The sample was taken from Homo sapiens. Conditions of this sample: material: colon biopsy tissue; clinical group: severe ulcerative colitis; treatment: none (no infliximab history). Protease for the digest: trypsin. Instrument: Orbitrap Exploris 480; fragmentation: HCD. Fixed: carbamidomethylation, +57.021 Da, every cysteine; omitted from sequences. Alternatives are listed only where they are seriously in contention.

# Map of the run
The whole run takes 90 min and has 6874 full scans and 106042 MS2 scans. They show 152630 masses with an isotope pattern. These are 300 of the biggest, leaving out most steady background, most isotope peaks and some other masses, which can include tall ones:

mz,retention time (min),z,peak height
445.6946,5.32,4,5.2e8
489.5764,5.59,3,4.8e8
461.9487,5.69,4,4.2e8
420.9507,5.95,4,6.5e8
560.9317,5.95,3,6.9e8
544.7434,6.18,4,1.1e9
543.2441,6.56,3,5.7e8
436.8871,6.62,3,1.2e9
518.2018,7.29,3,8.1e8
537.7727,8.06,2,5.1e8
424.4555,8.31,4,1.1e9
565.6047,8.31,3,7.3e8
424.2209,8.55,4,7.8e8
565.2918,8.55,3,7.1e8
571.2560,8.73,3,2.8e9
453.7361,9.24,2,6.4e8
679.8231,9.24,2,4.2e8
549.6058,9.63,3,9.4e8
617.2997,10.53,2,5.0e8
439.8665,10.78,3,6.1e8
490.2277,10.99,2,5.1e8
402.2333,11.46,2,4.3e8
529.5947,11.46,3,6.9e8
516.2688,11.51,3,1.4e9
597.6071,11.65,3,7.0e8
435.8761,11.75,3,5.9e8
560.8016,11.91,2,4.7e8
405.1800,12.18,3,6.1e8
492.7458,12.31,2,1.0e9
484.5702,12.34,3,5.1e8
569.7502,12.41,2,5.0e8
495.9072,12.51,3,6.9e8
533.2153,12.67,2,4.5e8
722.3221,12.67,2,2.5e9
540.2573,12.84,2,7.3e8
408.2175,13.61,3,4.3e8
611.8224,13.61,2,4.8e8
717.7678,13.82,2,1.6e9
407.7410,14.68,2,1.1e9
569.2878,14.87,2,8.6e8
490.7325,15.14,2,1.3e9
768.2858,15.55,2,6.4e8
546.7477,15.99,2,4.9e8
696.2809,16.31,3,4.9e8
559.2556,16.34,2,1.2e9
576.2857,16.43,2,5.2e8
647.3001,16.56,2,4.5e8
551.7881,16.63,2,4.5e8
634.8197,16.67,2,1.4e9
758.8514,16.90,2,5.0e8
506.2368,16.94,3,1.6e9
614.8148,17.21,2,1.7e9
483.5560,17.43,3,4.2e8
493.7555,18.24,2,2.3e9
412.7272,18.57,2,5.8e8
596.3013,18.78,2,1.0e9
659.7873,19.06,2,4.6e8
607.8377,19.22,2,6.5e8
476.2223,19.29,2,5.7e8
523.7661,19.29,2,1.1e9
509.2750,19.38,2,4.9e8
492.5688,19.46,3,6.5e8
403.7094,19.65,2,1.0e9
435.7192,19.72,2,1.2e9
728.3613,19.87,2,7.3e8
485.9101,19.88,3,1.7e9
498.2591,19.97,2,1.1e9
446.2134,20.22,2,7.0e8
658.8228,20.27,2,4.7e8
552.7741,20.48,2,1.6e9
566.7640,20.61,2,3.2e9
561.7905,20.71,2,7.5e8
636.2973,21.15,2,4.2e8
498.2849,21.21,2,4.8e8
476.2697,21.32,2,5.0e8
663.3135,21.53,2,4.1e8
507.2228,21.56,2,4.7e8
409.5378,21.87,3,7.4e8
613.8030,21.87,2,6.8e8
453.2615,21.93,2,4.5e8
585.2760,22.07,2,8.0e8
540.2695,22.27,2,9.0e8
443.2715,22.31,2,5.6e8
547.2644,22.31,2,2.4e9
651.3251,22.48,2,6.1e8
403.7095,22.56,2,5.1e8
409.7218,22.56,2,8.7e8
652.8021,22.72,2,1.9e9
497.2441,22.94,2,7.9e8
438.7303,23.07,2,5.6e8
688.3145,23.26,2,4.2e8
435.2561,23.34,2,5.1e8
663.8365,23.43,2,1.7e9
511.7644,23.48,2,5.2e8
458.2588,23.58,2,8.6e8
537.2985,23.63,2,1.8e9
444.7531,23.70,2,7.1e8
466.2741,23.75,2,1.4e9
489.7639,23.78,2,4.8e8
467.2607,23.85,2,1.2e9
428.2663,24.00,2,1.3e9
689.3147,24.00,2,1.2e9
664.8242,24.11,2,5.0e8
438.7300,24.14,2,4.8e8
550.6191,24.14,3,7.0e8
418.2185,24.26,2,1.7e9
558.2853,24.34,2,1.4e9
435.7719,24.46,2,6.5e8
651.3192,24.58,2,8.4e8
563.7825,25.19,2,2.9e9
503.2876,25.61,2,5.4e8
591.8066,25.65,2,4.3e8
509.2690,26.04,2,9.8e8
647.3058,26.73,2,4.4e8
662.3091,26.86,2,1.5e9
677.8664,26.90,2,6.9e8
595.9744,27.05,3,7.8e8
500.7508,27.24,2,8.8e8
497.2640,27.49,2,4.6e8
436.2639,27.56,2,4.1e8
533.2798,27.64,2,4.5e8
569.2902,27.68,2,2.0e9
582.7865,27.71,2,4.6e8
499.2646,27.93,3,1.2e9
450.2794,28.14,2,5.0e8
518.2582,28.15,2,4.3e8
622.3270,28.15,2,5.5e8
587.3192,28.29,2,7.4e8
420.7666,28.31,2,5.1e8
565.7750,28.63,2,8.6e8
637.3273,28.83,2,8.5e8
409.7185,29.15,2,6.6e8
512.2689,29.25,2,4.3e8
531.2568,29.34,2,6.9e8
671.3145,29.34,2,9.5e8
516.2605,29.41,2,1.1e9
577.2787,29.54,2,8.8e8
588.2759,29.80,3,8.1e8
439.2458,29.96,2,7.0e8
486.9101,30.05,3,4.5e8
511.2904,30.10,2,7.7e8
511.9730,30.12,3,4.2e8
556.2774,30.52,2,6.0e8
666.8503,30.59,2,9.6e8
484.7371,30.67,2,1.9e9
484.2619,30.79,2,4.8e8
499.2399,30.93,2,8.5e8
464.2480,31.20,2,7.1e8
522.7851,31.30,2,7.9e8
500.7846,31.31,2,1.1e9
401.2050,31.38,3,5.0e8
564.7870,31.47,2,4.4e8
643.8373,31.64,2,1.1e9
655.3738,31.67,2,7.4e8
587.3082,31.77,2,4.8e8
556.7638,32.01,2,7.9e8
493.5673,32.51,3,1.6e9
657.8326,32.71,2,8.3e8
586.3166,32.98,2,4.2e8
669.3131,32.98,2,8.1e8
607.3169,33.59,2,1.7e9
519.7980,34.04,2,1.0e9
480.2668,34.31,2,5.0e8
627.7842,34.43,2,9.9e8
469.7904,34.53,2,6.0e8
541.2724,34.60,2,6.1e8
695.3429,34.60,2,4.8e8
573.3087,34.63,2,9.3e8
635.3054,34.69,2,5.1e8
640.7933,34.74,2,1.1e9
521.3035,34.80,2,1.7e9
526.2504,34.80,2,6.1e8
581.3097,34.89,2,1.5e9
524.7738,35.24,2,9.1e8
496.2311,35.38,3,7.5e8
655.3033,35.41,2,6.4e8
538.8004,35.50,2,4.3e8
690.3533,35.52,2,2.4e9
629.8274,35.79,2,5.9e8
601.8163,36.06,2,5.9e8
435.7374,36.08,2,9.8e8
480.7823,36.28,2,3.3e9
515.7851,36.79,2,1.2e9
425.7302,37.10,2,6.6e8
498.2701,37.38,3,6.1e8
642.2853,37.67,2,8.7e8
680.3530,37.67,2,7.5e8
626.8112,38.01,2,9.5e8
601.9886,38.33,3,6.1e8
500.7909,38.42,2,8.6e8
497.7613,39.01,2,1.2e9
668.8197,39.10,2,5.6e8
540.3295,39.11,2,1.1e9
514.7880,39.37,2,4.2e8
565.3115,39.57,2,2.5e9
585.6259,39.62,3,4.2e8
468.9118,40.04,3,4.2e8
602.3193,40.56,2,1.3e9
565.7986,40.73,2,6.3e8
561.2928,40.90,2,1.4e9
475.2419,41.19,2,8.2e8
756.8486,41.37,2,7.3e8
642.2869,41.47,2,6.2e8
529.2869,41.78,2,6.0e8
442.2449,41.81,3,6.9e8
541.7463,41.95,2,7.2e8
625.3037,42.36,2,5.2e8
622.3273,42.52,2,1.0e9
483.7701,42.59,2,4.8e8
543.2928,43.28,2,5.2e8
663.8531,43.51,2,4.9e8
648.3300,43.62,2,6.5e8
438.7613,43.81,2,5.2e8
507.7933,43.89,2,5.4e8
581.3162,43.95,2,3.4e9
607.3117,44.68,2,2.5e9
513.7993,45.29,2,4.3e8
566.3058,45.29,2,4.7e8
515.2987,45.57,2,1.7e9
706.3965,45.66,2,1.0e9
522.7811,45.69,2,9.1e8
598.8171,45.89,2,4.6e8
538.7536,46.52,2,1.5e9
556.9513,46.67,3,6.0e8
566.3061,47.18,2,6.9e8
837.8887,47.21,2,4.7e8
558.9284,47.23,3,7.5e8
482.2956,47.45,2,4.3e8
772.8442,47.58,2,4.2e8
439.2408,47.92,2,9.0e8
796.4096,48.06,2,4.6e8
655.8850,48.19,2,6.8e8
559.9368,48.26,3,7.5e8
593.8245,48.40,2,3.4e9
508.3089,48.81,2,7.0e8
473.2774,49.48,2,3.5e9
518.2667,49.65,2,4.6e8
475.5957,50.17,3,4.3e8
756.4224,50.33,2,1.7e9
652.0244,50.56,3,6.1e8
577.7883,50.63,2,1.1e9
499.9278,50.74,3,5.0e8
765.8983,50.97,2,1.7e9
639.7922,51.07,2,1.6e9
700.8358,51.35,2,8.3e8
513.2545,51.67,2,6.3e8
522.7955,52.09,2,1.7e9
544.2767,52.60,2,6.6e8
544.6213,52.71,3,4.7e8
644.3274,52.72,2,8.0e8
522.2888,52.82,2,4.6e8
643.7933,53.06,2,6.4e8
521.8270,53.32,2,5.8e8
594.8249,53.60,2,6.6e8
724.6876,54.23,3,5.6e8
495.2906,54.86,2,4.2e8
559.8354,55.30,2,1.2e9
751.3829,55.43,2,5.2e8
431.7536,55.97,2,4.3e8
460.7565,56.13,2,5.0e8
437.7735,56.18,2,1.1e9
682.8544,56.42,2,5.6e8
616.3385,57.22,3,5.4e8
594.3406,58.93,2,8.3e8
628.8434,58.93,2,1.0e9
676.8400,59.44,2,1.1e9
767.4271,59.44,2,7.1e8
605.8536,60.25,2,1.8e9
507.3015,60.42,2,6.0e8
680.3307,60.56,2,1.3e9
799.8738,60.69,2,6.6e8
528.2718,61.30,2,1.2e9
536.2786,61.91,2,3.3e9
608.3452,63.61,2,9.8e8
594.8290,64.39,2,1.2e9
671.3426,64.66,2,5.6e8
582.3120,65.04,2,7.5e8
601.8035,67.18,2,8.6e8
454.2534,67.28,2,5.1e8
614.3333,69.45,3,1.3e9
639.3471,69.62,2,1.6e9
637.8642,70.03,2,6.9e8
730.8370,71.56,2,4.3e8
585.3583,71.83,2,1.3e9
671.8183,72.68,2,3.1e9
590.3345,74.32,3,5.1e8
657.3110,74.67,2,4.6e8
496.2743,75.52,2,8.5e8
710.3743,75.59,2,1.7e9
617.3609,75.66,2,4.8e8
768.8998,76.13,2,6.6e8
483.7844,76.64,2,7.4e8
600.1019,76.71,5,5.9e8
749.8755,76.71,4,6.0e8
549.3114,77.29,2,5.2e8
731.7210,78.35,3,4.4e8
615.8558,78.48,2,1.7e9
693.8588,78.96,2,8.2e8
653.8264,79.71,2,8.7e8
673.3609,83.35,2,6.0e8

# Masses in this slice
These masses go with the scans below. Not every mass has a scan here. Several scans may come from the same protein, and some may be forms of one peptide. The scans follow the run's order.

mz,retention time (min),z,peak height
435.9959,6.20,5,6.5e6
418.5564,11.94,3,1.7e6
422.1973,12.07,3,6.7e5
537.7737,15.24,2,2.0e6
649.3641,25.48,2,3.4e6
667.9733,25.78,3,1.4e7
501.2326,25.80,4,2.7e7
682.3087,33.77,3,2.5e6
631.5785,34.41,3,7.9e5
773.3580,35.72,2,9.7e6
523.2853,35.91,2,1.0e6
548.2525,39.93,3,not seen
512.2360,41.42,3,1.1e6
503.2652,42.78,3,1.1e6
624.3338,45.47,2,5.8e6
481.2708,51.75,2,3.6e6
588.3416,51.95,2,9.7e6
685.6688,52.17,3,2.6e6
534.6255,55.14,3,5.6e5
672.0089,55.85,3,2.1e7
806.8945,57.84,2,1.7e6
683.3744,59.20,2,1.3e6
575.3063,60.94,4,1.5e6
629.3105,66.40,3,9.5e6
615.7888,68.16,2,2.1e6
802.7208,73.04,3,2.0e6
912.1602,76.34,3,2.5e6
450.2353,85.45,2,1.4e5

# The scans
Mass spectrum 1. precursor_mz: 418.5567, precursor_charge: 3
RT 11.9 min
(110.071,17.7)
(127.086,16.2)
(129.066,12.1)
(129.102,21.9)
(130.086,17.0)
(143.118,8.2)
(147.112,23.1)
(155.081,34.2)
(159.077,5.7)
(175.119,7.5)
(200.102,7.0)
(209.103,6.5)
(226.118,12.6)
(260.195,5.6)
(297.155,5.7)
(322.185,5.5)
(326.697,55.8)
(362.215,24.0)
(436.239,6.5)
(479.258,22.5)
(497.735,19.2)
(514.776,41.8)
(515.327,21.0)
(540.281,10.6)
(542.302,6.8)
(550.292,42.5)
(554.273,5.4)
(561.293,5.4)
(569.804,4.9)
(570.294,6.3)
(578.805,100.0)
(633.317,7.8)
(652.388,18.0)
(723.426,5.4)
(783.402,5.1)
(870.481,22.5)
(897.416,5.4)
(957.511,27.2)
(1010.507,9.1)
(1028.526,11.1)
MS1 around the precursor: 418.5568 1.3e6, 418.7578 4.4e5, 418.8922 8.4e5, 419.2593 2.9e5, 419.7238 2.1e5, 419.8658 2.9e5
Likeliest peptide: PGAASGGERPNLK, firm, 99%
Peak annotations: 147.112 y1, 260.195 y2, 870.481 y8, 957.511 y9, 479.258 y9^2, 514.776 y10^2, 550.292 y11^2, 578.805 y12^2, 155.081 b2, 226.118 b3, 297.155 b4, 497.735 b11^2, 554.273 b12^2, 129.102 y1-H2O, 130.086 y1-NH3, 569.804 y12-H2O^2, 570.294 y12-NH3^2, 127.086 a2, 129.066 int GA, 159.077 int AS, 200.102 int GAA

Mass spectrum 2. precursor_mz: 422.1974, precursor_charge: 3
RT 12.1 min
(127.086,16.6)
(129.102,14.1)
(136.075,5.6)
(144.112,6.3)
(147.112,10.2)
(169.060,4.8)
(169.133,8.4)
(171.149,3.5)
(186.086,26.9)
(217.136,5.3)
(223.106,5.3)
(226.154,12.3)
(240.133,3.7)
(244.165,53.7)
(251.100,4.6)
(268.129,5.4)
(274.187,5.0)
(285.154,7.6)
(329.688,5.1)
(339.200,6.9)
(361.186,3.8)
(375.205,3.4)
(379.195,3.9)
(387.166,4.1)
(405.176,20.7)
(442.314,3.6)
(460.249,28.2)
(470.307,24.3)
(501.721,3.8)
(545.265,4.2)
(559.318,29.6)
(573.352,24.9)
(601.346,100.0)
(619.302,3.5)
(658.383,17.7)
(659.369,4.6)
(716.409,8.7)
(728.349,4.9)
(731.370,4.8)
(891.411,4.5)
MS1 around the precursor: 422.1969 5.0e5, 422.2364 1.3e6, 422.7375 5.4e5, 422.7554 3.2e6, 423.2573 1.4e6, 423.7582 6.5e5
Likeliest peptide: LMEYCQHGVK, good, 90%
Peak annotations: 147.112 y1, 728.349 y6, 891.411 y7, 129.102 y1-H2O, 501.721 y8-H2O^2, 217.136 a2, 136.075 immonium Y

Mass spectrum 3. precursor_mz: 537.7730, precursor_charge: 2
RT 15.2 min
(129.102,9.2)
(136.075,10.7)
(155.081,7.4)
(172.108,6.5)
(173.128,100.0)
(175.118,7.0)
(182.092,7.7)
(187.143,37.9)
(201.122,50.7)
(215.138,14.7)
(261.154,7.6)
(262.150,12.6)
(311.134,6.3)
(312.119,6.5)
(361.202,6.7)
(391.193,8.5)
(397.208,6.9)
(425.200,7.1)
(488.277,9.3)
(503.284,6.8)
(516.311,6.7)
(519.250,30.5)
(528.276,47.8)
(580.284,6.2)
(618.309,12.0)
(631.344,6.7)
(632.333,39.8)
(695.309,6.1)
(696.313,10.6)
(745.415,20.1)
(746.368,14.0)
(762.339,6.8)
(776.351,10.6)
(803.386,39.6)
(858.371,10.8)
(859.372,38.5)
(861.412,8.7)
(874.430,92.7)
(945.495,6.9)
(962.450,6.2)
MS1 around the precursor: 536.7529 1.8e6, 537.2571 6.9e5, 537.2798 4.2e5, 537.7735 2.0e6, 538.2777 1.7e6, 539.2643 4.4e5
Likeliest peptide: SLAGGADLENK, firm, 99%
Peak annotations: 261.154 y2, 503.284 y4, 618.309 y5, 746.368 y7, 803.386 y8, 874.430 y9, 201.122 b2, 129.102 y1-H2O, 173.128 a2

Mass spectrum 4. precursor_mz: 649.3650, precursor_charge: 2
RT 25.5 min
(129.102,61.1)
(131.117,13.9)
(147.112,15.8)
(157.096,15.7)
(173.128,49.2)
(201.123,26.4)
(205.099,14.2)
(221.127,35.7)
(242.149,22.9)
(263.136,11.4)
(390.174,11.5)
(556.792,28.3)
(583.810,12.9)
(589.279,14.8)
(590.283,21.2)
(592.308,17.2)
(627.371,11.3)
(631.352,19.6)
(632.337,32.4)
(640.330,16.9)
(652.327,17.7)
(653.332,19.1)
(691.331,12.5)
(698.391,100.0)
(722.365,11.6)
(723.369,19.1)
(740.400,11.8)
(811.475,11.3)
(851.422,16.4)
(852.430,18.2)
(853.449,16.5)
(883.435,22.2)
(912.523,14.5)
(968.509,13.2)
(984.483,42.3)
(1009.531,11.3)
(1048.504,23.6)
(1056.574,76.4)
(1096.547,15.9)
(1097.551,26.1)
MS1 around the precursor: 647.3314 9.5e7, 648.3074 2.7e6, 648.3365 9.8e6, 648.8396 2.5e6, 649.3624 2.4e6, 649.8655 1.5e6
Likeliest peptide: IQGSTIPINQAR, fair, 75%; another sequence or form, speculative, 25%
Peak annotations: 698.391 y6, 811.475 y7, 912.523 y8, 1056.574 y10, 242.149 b2, 583.810 y11-H2O^2

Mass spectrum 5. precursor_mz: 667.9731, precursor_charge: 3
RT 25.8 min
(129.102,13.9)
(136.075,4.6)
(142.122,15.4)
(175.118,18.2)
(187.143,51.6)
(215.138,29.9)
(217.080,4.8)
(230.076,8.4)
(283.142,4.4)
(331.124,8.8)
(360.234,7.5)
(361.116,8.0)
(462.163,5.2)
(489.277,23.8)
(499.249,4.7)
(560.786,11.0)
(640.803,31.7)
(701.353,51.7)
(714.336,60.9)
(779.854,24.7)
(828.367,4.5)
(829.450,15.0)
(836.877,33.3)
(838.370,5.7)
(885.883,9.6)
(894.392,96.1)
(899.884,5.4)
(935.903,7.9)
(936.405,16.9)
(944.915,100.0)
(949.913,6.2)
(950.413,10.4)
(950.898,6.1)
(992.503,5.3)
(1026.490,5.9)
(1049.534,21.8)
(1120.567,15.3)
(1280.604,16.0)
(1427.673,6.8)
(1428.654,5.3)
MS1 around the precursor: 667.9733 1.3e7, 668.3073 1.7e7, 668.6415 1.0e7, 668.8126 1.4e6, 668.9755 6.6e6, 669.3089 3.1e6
Likeliest peptide: ITDNMFCAGYKPDEGKR, firm, 99%
Peak annotations: 175.118 y1, 360.234 y3, 489.277 y4, 701.353 y6, 829.450 y7, 992.503 y8, 1049.534 y9, 1120.567 y10, 560.786 y10^2, 1280.604 y11, 640.803 y11^2, 1427.673 y12, 714.336 y12^2, 779.854 y13^2, 836.877 y14^2, 894.392 y15^2, 944.915 y16^2, 215.138 b2, 828.367 y14-NH3^2, 885.883 y15-NH3^2, 935.903 y16-H2O^2, 936.405 y16-NH3^2, 187.143 a2, 217.080 int TD, 230.076 int DN, 331.124 int TDN, 361.116 int DNM, 462.163 int TDNM, 136.075 immonium Y

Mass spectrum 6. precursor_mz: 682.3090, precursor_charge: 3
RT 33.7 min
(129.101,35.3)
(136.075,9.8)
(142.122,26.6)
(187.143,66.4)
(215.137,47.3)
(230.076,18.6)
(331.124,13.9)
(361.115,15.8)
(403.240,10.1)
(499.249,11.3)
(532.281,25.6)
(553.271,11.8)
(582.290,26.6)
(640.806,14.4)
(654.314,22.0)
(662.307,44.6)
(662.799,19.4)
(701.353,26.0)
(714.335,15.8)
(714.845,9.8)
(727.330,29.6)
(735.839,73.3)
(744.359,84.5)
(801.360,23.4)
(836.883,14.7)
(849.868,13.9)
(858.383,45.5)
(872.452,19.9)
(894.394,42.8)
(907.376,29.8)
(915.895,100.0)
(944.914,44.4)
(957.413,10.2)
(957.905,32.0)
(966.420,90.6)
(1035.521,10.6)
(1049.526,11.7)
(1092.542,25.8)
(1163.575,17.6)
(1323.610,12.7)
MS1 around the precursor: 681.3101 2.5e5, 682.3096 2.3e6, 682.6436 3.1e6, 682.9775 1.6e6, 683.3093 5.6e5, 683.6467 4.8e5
Compared with scan 5, this peptide measures about 43.01 Da heavier. Shared peaks include scan 5's b2. Moved by the same mass: that scan's y3 to 403.240, y4 to 532.281, y6 to 744.359, y7 to 872.452, y8 to 1035.521.
Likeliest peptide: ITDNMFCAGYKPDEGK(+43.01)R, good, 85%; another sequence or form, speculative, 15%
Peak annotations: 403.240 y3, 532.281 y4, 744.359 y6, 872.452 y7, 1035.521 y8, 1092.542 y9, 1163.575 y10, 582.290 y10^2, 1323.610 y11, 662.307 y11^2, 735.839 y12^2, 801.360 y13^2, 858.383 y14^2, 915.895 y15^2, 966.420 y16^2, 215.137 b2, 727.330 y6-NH3, 849.868 y14-NH3^2, 907.376 y15-NH3^2, 957.413 y16-H2O^2, 957.905 y16-NH3^2, 187.143 a2, 230.076 int DN, 331.124 int TDN, 361.115 int DNM, 136.075 immonium Y

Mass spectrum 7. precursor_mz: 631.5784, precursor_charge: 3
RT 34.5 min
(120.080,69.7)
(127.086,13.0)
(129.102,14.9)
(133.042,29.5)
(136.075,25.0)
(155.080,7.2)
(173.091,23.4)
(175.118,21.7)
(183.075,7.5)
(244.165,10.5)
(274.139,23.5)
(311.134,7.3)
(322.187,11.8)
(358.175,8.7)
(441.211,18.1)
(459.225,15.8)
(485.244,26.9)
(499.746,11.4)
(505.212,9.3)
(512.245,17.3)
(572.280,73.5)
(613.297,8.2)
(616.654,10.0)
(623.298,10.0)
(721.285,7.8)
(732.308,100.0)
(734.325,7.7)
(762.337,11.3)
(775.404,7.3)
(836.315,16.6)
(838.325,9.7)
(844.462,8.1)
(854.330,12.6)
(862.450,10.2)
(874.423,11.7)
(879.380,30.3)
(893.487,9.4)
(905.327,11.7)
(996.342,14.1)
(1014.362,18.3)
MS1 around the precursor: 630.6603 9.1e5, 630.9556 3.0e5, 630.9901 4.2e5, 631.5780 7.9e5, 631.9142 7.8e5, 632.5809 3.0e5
Likeliest peptide: EAQGHESDCFCSYFR, firm, 99%
Peak annotations: 175.118 y1, 322.187 y2, 485.244 y3, 572.280 y4, 732.308 y5, 879.380 y6, 854.330 b8, 1014.362 b9, 838.325 y13-NH3^2, 183.075 b2-H2O, 311.134 b3-H2O, 505.212 b5-H2O, 721.285 b7-H2O, 836.315 b8-H2O, 996.342 b9-H2O, 173.091 a2, 120.080 immonium F, 133.042 immonium C(cam), 136.075 immonium Y

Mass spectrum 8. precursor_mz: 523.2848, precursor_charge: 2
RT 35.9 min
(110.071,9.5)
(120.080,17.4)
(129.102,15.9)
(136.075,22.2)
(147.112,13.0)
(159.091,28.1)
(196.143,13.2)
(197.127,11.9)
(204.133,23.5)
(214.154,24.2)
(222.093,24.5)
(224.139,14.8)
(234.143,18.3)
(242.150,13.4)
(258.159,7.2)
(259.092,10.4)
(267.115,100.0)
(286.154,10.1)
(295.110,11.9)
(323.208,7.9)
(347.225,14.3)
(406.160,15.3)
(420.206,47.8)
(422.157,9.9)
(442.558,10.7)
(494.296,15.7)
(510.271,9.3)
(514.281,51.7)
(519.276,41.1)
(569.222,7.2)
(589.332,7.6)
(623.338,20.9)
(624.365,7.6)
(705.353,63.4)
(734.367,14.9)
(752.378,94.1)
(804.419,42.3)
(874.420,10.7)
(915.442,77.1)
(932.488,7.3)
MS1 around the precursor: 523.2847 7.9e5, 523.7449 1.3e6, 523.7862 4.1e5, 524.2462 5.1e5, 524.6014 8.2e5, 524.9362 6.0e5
Likeliest peptide: QLVWVSEGK, firm, 99%
Peak annotations: 147.112 y1, 204.133 y2, 420.206 y4, 519.276 y5, 705.353 y6, 804.419 y7, 242.150 b2, 129.102 y1-H2O, 224.139 b2-H2O, 323.208 b3-H2O, 510.271 b4-NH3, 214.154 a2, 514.281 precursor-H2O^2, 159.091 immonium W

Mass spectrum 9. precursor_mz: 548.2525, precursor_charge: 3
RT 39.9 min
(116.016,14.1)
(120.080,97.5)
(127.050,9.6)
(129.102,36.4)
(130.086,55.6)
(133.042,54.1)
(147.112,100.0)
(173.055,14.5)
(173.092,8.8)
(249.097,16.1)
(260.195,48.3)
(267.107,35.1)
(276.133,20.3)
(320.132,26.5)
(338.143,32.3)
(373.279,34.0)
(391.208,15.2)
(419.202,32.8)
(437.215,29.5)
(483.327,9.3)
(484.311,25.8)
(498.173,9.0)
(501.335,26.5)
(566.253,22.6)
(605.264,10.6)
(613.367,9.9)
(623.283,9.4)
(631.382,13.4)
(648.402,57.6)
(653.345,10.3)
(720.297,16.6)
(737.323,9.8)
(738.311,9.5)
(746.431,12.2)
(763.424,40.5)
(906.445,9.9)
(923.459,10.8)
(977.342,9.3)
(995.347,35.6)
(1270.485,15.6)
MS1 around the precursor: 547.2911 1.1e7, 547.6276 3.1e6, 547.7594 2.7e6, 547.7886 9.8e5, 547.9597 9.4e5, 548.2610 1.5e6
Likeliest peptide: EHAVEGD(-18.01)CDFQLLK, good, 85%; another sequence or form, speculative, 15%
Peak annotations: 147.112 y1, 260.195 y2, 373.279 y3, 501.335 y4, 648.402 y5, 763.424 y6, 923.459 y7, 267.107 b2, 338.143 b3, 437.215 b4, 566.253 b5, 623.283 b6, 720.297 b7, 995.347 b9, 498.173 b9^2, 1270.485 b11, 129.102 y1-H2O, 130.086 y1-NH3, 483.327 y4-H2O, 484.311 y4-NH3, 631.382 y5-NH3, 906.445 y7-NH3, 249.097 b2-H2O, 320.132 b3-H2O, 419.202 b4-H2O, 605.264 b6-H2O, 977.342 b9-H2O, 276.133 int FQ, 120.080 immonium F, 133.042 immonium C(cam)

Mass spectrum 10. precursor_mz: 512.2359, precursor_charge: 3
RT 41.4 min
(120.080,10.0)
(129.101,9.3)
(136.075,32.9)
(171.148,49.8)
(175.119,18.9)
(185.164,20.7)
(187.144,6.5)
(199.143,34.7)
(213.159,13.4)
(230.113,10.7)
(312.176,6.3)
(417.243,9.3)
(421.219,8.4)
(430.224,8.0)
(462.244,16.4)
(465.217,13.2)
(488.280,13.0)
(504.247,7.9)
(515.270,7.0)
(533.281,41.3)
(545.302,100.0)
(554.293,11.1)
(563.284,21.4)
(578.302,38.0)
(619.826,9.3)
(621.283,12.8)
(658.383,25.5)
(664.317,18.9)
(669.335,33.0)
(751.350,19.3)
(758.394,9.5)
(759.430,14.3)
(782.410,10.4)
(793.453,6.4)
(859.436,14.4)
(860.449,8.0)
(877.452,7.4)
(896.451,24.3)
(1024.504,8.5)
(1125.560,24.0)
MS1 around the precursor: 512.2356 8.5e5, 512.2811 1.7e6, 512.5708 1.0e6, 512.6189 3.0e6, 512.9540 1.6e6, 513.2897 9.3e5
Likeliest peptide: SKEEFYSMATWR, firm, 99%
Peak annotations: 175.119 y1, 462.244 y3, 533.281 y4, 664.317 y5, 751.350 y6, 621.283 b5, 515.270 y4-H2O, 120.080 immonium F, 136.075 immonium Y
Likely co-fragmented peptide: NAAHALPTTLGALER, charge 3, m/z 512.28; its peaks: 417.243 y3, 465.217 b5, 488.280 y4, 545.302 y5, 578.302 b6, 658.383 y6, 759.430 y7, 877.452 b9

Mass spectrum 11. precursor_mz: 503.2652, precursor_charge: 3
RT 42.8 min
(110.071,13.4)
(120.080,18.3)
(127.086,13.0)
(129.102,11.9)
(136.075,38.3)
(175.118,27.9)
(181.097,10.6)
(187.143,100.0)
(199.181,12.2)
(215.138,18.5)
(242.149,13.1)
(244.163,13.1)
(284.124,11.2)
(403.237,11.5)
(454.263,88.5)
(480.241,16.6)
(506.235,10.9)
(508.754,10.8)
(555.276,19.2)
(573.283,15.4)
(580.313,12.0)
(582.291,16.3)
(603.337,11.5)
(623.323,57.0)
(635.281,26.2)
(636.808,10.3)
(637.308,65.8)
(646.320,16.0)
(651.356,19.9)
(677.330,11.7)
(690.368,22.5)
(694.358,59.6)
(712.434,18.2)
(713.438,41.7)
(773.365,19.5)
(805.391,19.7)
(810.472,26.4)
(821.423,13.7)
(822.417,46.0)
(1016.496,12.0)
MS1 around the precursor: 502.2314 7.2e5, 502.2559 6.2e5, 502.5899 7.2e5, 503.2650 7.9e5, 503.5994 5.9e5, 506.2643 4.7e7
Likeliest peptide: ETAASLLQAGYK(+43.01)GR, tentative, 40%; another sequence or form, tentative, 60%
Peak annotations: 175.118 y1, 403.237 y3, 623.323 y5, 694.358 y6, 822.417 y7, 573.283 b6, 677.330 y6-NH3, 805.391 y7-NH3, 284.124 b3-H2O, 555.276 b6-H2O, 136.075 immonium Y

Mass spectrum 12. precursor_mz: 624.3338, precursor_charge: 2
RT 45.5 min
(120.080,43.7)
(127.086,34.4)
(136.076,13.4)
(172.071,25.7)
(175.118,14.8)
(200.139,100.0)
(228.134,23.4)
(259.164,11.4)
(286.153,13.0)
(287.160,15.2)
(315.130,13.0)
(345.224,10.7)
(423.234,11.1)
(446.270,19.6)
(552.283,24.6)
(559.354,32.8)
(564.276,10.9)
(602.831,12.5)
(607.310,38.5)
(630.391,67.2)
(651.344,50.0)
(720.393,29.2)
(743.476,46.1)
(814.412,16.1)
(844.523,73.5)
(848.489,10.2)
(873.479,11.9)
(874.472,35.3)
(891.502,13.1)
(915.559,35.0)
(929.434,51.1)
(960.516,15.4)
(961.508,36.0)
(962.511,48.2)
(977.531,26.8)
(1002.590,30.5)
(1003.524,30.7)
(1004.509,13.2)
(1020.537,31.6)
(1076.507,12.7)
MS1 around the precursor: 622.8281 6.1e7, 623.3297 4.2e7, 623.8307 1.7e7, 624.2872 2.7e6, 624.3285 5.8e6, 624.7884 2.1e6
Likeliest peptide: NIEK(+43.01)ISMLEK, tentative, 40%; another sequence or form, tentative, 60%
Peak annotations: 607.310 y5, 720.393 y6, 891.502 y7, 1020.537 y8, 228.134 b2, 873.479 y7-H2O, 874.472 y7-NH3, 200.139 a2

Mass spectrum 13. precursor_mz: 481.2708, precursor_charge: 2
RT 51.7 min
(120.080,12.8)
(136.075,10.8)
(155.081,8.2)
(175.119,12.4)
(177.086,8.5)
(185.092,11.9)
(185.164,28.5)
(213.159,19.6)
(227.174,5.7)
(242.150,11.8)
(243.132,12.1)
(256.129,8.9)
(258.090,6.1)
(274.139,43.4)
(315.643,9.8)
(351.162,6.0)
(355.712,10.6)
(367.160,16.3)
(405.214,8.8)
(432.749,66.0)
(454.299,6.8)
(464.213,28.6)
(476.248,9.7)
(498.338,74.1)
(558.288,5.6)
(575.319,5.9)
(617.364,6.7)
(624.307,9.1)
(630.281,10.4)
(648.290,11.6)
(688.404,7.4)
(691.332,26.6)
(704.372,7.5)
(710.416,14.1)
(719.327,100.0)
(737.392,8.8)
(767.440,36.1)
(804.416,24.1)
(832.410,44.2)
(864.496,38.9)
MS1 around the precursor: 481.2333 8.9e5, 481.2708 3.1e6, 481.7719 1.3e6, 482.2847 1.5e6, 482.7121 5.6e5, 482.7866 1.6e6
Likeliest peptide: PPGPDPLLR, good, 90%
Peak annotations: 175.119 y1, 498.338 y4, 710.416 y6, 355.712 y6^2, 767.440 y7, 864.496 y8, 432.749 y8^2, 464.213 b5, 367.160 int PGPD

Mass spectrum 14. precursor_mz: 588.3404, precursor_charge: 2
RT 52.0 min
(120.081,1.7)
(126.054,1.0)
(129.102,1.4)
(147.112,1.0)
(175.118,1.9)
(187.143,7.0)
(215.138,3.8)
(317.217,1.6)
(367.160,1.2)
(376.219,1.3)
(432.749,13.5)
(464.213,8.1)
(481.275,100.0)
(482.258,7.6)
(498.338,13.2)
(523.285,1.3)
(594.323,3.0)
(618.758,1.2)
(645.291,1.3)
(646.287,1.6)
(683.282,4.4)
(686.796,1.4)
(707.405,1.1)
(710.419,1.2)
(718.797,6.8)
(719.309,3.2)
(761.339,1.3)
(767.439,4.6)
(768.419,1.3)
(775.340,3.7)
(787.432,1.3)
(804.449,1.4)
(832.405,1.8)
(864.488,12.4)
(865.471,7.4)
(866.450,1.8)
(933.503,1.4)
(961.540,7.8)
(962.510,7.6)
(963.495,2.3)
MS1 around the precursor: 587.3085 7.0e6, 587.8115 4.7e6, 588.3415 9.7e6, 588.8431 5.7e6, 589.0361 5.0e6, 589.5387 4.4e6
Against scan 13, this peptide measures about 214.14 Da heavier. Recurring here: scan 13's y1, y4, y6, y7, y8 and y8^2.
Likeliest peptide: TLPPGPDPLLR, firm, 99%
Peak annotations: 175.118 y1, 498.338 y4, 710.419 y6, 767.439 y7, 864.488 y8, 432.749 y8^2, 961.540 y9, 481.275 y9^2, 215.138 b2, 187.143 a2, 367.160 int PGPD, 464.213 int PPGPD

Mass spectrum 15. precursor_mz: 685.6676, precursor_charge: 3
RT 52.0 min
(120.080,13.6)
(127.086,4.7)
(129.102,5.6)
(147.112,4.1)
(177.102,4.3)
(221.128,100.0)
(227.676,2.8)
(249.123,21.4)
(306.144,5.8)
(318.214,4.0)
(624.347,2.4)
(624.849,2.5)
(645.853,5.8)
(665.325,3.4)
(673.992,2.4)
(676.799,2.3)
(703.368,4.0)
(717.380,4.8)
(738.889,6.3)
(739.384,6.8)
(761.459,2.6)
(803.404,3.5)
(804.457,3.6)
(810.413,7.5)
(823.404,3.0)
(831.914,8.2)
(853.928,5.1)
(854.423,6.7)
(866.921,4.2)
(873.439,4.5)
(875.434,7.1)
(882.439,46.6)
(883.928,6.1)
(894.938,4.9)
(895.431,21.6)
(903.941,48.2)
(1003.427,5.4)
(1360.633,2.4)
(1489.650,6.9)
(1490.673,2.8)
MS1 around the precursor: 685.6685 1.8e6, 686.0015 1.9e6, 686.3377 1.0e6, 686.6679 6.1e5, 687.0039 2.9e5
Likeliest peptide: TFGSGEADCGLRPLFEK(+43.01)K, good, 90%
Peak annotations: 147.112 y1, 318.214 y2, 804.457 y6, 645.853 y10^2, 703.368 y11^2, 738.889 y12^2, 803.404 y13^2, 831.914 y14^2, 875.434 y15^2, 903.941 y16^2, 249.123 b2, 306.144 b3, 129.102 y1-H2O, 823.404 y14-NH3^2, 866.921 y15-NH3^2, 894.938 y16-H2O^2, 895.431 y16-NH3^2, 221.128 a2, 120.080 immonium F

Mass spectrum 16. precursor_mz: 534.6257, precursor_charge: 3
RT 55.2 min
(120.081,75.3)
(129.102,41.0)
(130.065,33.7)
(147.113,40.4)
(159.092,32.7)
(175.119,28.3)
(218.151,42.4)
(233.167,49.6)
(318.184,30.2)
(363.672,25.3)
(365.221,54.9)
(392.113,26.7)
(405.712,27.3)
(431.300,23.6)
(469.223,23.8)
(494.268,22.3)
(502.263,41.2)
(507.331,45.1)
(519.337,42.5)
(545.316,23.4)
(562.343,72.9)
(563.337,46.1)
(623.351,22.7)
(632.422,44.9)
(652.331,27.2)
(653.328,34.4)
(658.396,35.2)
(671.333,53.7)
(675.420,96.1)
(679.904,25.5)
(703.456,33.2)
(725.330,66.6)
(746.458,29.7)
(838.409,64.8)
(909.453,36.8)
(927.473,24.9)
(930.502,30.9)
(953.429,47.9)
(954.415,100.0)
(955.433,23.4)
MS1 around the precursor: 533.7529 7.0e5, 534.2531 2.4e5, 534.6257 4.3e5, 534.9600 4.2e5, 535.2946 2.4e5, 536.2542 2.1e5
Likeliest peptide: ENLDRDIALMK(+43.01)LK, good, 90%
Peak annotations: 147.113 y1, 431.300 y3, 562.343 y4, 675.420 y5, 746.458 y6, 623.351 y10^2, 679.904 y11^2, 129.102 y1-H2O, 545.316 y4-NH3, 658.396 y5-NH3, 365.221 y6-NH3^2, 725.330 b6-H2O, 838.409 b7-H2O, 909.453 b8-H2O

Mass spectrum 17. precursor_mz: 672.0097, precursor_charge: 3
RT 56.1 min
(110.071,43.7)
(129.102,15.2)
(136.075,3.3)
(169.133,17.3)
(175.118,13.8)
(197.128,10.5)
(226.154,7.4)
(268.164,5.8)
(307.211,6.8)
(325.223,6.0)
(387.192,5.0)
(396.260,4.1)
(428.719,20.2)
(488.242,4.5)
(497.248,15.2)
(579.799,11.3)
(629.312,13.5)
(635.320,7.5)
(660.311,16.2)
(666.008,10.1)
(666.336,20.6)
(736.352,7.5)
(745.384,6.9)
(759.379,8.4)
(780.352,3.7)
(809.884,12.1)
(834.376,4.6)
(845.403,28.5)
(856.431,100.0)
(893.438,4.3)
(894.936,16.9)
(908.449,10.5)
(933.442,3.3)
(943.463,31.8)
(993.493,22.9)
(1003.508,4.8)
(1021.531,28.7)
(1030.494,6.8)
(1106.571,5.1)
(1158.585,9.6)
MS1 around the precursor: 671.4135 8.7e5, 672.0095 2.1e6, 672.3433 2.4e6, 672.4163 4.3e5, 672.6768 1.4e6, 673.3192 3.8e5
Likeliest peptide: KPVAFSDYIHPVCLPDR, firm, 99%
Peak annotations: 175.118 y1, 660.311 y5, 759.379 y6, 856.431 y7, 428.719 y7^2, 993.493 y8, 497.248 y8^2, 1106.571 y9, 635.320 y10^2, 736.352 y12^2, 809.884 y13^2, 845.403 y14^2, 894.936 y15^2, 943.463 y16^2, 629.312 y16^3, 226.154 b2, 325.223 b3, 396.260 b4, 745.384 b7, 908.449 b8, 1021.531 b9, 1158.585 b10, 579.799 b10^2, 488.242 y8-H2O^2, 307.211 b3-H2O, 666.008 precursor-H2O^3, 666.336 precursor-NH3^3, 169.133 int PV-CO, 197.128 int PV, 268.164 int PVA, 110.071 immonium H, 136.075 immonium Y

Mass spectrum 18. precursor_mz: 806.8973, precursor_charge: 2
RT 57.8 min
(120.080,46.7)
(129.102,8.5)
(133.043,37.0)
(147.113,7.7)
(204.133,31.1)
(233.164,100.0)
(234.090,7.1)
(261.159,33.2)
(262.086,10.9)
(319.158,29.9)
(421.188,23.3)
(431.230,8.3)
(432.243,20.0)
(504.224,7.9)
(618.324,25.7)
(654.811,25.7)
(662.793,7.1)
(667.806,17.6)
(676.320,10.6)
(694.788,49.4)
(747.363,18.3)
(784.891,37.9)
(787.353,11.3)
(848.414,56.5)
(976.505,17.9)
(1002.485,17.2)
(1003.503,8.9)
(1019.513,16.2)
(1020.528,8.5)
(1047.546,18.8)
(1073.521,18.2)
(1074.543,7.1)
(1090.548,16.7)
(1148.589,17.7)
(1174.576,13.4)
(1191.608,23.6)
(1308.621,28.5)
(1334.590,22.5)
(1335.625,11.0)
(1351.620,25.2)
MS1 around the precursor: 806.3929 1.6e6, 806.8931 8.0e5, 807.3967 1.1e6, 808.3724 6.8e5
Likeliest peptide: no reliable match

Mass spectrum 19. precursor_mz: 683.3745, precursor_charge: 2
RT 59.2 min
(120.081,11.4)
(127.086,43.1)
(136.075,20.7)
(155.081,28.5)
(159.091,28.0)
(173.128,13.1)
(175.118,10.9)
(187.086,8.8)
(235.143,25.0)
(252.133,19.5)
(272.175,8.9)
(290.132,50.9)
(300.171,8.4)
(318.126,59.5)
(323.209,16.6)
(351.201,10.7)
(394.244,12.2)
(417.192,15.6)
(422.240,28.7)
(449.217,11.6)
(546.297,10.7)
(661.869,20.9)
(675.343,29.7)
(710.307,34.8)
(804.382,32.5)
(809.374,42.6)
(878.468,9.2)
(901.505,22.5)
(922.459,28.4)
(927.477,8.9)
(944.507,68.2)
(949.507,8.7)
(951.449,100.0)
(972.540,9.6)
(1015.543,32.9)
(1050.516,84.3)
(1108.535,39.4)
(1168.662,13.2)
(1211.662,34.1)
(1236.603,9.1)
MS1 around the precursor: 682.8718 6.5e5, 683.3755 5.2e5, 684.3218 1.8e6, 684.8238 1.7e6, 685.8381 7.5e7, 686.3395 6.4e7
Likeliest peptide: GPPVAPK(+43.01)PAWFR, speculative, 35%; another sequence or form, fair, 65%
Peak annotations: 175.118 y1, 944.507 y7, 1015.543 y8, 1211.662 y10, 155.081 b2, 252.133 b3, 351.201 b4, 422.240 b5, 927.477 y7-NH3, 127.086 a2, 394.244 a5, 120.081 immonium F, 159.091 immonium W

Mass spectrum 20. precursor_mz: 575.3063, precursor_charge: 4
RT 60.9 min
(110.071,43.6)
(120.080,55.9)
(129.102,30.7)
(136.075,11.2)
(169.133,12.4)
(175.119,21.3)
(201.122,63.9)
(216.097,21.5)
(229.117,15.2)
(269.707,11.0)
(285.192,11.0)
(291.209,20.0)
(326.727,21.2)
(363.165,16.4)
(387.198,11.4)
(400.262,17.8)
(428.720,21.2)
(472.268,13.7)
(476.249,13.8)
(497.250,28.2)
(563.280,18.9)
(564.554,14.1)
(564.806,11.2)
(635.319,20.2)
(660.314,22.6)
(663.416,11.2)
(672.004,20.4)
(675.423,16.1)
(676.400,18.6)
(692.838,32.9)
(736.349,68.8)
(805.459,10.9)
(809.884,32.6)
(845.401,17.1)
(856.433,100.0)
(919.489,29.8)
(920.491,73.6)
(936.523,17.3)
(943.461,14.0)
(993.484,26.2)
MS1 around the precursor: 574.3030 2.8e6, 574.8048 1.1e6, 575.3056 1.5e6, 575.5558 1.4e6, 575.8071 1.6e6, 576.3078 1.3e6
Against scan 17, this peptide measures about 284.19 Da heavier. Recurring here: that scan's y7^2, y8, y8^2, y10^2, y12^2, y13^2, y14^2 and y16^2.
Likeliest peptide: LK(+43.01)KPVAFSDYIHPVCLPDR, good, 85%; another sequence or form, speculative, 15%
Peak annotations: 175.119 y1, 387.198 y3, 660.314 y5, 856.433 y7, 428.720 y7^2, 993.484 y8, 497.250 y8^2, 635.319 y10^2, 692.838 y11^2, 736.349 y12^2, 809.884 y13^2, 845.401 y14^2, 943.461 y16^2, 672.004 y17^3, 285.192 b2, 663.416 b6-NH3, 110.071 immonium H, 120.080 immonium F, 136.075 immonium Y

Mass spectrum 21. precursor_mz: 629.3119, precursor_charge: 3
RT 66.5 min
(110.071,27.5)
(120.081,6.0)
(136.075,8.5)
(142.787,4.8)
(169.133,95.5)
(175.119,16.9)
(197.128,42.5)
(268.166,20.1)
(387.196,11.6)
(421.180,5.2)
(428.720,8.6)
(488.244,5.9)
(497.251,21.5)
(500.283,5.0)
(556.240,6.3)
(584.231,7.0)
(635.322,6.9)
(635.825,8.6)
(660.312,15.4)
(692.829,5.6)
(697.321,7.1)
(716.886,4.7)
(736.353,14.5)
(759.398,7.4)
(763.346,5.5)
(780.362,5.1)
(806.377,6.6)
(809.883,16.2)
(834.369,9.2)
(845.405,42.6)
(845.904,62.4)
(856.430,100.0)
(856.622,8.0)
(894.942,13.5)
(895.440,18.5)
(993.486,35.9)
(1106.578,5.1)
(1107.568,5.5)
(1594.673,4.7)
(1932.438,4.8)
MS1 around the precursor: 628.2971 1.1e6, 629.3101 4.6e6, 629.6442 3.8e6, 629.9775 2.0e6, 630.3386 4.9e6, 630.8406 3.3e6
Relative to scan 17, the neutral mass is about 128.09 Da lighter. Shared peaks include scan 17's y8, y8^2, y9, y10^2, y12^2, y13^2, y14^2 and y15^2. Moved by the same mass: scan 17's b3 to 197.128 (b2 here), b4 to 268.166 (b3 here), b8 to 780.362 (b7 here).
Likeliest peptide: PVAFSDYIHPVCLPDR, firm, 99%
Peak annotations: 175.119 y1, 387.196 y3, 500.283 y4, 660.312 y5, 856.430 y7, 428.720 y7^2, 993.486 y8, 497.251 y8^2, 1106.578 y9, 635.322 y10^2, 692.829 y11^2, 736.353 y12^2, 809.883 y13^2, 845.405 y14^2, 894.942 y15^2, 197.128 b2, 268.166 b3, 780.362 b7, 488.244 y8-H2O^2, 169.133 a2, 110.071 immonium H, 120.081 immonium F, 136.075 immonium Y, 635.825 y10^2 iso1, 845.904 y14^2 iso1, 895.440 y15^2 iso1

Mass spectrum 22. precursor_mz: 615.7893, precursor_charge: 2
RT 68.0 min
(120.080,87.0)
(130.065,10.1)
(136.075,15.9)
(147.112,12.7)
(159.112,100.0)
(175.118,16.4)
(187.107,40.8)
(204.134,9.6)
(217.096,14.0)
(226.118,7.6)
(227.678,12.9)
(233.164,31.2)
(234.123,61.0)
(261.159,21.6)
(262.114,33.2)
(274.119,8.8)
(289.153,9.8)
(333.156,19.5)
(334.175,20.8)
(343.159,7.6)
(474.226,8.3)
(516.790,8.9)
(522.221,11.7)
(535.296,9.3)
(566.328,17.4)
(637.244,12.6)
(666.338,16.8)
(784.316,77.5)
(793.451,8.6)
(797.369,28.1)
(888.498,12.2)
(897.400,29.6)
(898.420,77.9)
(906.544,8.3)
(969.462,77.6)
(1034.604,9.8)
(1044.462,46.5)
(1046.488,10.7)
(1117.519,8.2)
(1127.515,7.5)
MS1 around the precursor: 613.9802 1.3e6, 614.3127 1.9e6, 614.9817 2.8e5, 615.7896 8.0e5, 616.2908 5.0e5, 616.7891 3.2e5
Likeliest peptide: NFATMMNFVR, firm, 99%
Peak annotations: 175.118 y1, 535.296 y4, 666.338 y5, 797.369 y6, 898.420 y7, 969.462 y8, 262.114 b2, 333.156 b3, 234.123 a2, 120.080 immonium F

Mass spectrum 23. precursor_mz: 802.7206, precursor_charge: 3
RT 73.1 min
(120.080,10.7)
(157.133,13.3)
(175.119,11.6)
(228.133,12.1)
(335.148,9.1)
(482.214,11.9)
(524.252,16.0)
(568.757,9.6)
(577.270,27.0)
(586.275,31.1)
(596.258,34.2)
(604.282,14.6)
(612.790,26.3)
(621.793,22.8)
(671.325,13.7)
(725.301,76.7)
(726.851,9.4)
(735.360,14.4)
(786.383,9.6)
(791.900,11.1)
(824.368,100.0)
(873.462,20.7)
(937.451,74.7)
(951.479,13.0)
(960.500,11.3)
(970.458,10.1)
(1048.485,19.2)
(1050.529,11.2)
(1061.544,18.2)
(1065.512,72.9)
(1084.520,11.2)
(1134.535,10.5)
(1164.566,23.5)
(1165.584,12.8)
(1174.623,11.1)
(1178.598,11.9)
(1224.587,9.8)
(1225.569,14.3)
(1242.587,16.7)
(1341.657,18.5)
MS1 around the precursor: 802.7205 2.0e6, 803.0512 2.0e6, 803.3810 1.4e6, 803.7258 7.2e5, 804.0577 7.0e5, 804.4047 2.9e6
Likeliest peptide: ALSK(+43.01)HQDFNSAVQLVENFCR, tentative, 60%; (+43.01)-ALSKHQDFNSAVQLVENFCR, speculative, 25%; another sequence or form, speculative, 15%
Peak annotations (best match): 175.119 y1, 335.148 y2, 482.214 y3, 596.258 y4, 725.301 y5, 824.368 y6, 937.451 y7, 1065.512 y8, 1164.566 y9, 970.458 b8, 1084.520 b9, 586.275 b10^2, 1242.587 b11, 621.793 b11^2, 1341.657 b12, 671.325 b12^2, 735.360 b13^2, 791.900 b14^2, 1048.485 y8-NH3, 524.252 y8-H2O^2, 577.270 b10-H2O^2, 1224.587 b11-H2O, 1225.569 b11-NH3, 612.790 b11-H2O^2, 726.851 b13-NH3^2, 157.133 a2, 228.133 int VQ, 120.080 immonium F

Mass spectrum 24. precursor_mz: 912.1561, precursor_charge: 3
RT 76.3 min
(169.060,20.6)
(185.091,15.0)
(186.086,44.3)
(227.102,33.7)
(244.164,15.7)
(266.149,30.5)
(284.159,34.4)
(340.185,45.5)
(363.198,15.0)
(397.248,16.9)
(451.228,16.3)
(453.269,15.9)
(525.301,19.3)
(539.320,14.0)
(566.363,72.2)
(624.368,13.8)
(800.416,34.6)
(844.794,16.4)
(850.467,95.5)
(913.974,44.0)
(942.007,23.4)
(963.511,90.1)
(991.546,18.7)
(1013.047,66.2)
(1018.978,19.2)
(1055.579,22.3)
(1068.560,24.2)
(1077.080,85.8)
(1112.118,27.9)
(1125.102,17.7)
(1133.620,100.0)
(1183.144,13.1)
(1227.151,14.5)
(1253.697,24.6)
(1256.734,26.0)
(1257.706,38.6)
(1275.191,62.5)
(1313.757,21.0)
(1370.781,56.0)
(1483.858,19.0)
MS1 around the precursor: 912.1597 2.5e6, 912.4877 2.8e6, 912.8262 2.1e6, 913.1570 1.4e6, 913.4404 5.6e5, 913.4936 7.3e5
Likeliest peptide: GQPSVLQVVNLPIVERPVCK(+43.01)DSTR, speculative, 30%; another sequence or form, fair, 70%
Peak annotations: 363.198 y3, 800.416 y13^2, 913.974 y15^2, 963.511 y16^2, 1013.047 y17^2, 1077.080 y18^2, 1133.620 y19^2, 1183.144 y20^2, 1275.191 y22^2, 850.467 y22^3, 186.086 b2, 1068.560 y18-NH3^2, 1125.102 y19-NH3^2, 169.060 b2-NH3, 451.228 b5-H2O, 185.091 int PS, 266.149 int PSV-H2O, 284.159 int PSV, 525.301 int PSVLQ, 624.368 int PSVLQV

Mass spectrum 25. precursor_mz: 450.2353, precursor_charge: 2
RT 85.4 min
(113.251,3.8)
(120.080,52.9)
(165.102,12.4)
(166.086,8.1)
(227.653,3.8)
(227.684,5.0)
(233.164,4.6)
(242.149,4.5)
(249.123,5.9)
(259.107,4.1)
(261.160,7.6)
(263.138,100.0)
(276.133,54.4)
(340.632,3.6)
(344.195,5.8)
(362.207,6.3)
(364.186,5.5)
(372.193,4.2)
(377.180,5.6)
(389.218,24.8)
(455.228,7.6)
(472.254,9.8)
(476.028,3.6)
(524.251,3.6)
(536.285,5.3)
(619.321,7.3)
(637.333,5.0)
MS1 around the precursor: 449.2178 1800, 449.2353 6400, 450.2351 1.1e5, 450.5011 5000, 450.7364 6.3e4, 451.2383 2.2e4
Likeliest peptide: FQLFTPF, firm, 98%
Peak annotations: 166.086 y1, 263.138 y2, 364.186 y3, 276.133 b2, 389.218 b3, 536.285 b4, 637.333 b5, 259.107 b2-NH3, 372.193 b3-NH3, 619.321 b5-H2O, 233.164 int LF-CO, 242.149 int QL, 249.123 int FT, 261.160 int LF, 344.195 int LFT-H2O, 362.207 int LFT, 120.080 immonium F

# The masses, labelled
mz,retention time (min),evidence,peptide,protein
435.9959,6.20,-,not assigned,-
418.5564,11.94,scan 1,PGAASGGERPNLK,RAB1B (or a close relative)
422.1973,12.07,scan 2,LMEYCQHGVK,ALDH1L1
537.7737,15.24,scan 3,SLAGGADLENK,IL16
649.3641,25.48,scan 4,IQGSTIPINQAR (uncertain),"ALDH1L1 (or a close relative), if the peptide is right"
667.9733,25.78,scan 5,ITDNMFCAGYKPDEGKR,F2
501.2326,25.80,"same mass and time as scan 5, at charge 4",ITDNMFCAGYKPDEGKR,F2
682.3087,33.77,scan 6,ITDNMFCAGYKPDEGK(+43.01)R,F2
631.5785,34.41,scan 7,EAQGHESDCFCSYFR,VILL
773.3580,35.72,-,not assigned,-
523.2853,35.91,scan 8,QLVWVSEGK,TJP1
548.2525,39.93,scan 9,EHAVEGD(-18.01)CDFQLLK,AHSG
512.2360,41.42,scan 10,SKEEFYSMATWR,VILL
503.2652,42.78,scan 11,ETAASLLQAGYK(+43.01)GR (only a guess),"F2, if the peptide is right"
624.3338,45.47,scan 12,NIEK(+43.01)ISMLEK (only a guess),"F2, if the peptide is right"
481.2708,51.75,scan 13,PPGPDPLLR,IL16
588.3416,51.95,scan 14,TLPPGPDPLLR,IL16
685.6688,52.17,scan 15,TFGSGEADCGLRPLFEK(+43.01)K,F2
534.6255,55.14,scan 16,ENLDRDIALMK(+43.01)LK,F2
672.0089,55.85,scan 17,KPVAFSDYIHPVCLPDR,F2
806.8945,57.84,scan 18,not assigned,-
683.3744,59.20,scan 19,GPPVAPK(+43.01)PAWFR (only a guess),"IL16, if the peptide is right"
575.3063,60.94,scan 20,LK(+43.01)KPVAFSDYIHPVCLPDR,F2
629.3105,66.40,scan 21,PVAFSDYIHPVCLPDR,F2
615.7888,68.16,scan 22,NFATMMNFVR,ITGAX
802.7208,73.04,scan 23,ALSK(+43.01)HQDFNSAVQLVENFCR (site uncertain),F2
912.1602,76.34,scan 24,GQPSVLQVVNLPIVERPVCK(+43.01)DSTR (only a guess),"F2, if the peptide is right"
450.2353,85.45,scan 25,FQLFTPF,EFNA2 (or a close relative)

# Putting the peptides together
- Scans 3, 13 and 14: 3 peptides of Pro-interleukin-16 (IL16, Q14005). These scans cover residues 933-943 and 1127-1137 of its 1332 residues. Scan 19 may belong here too.
- Scans 5, 6, 15, 16, 17, 20, 21 and 23: 7 peptides of Prothrombin (F2, P00734). These scans cover residues 244-263, 328-345, 457-486 and 544-560 of its 622 residues. Scans 11, 12 and 24 may belong here too.
- Scans 7 and 10: 2 peptides of Villin-like protein (VILL, O15195). These scans cover residues 96-110 and 834-845 of its 856 residues.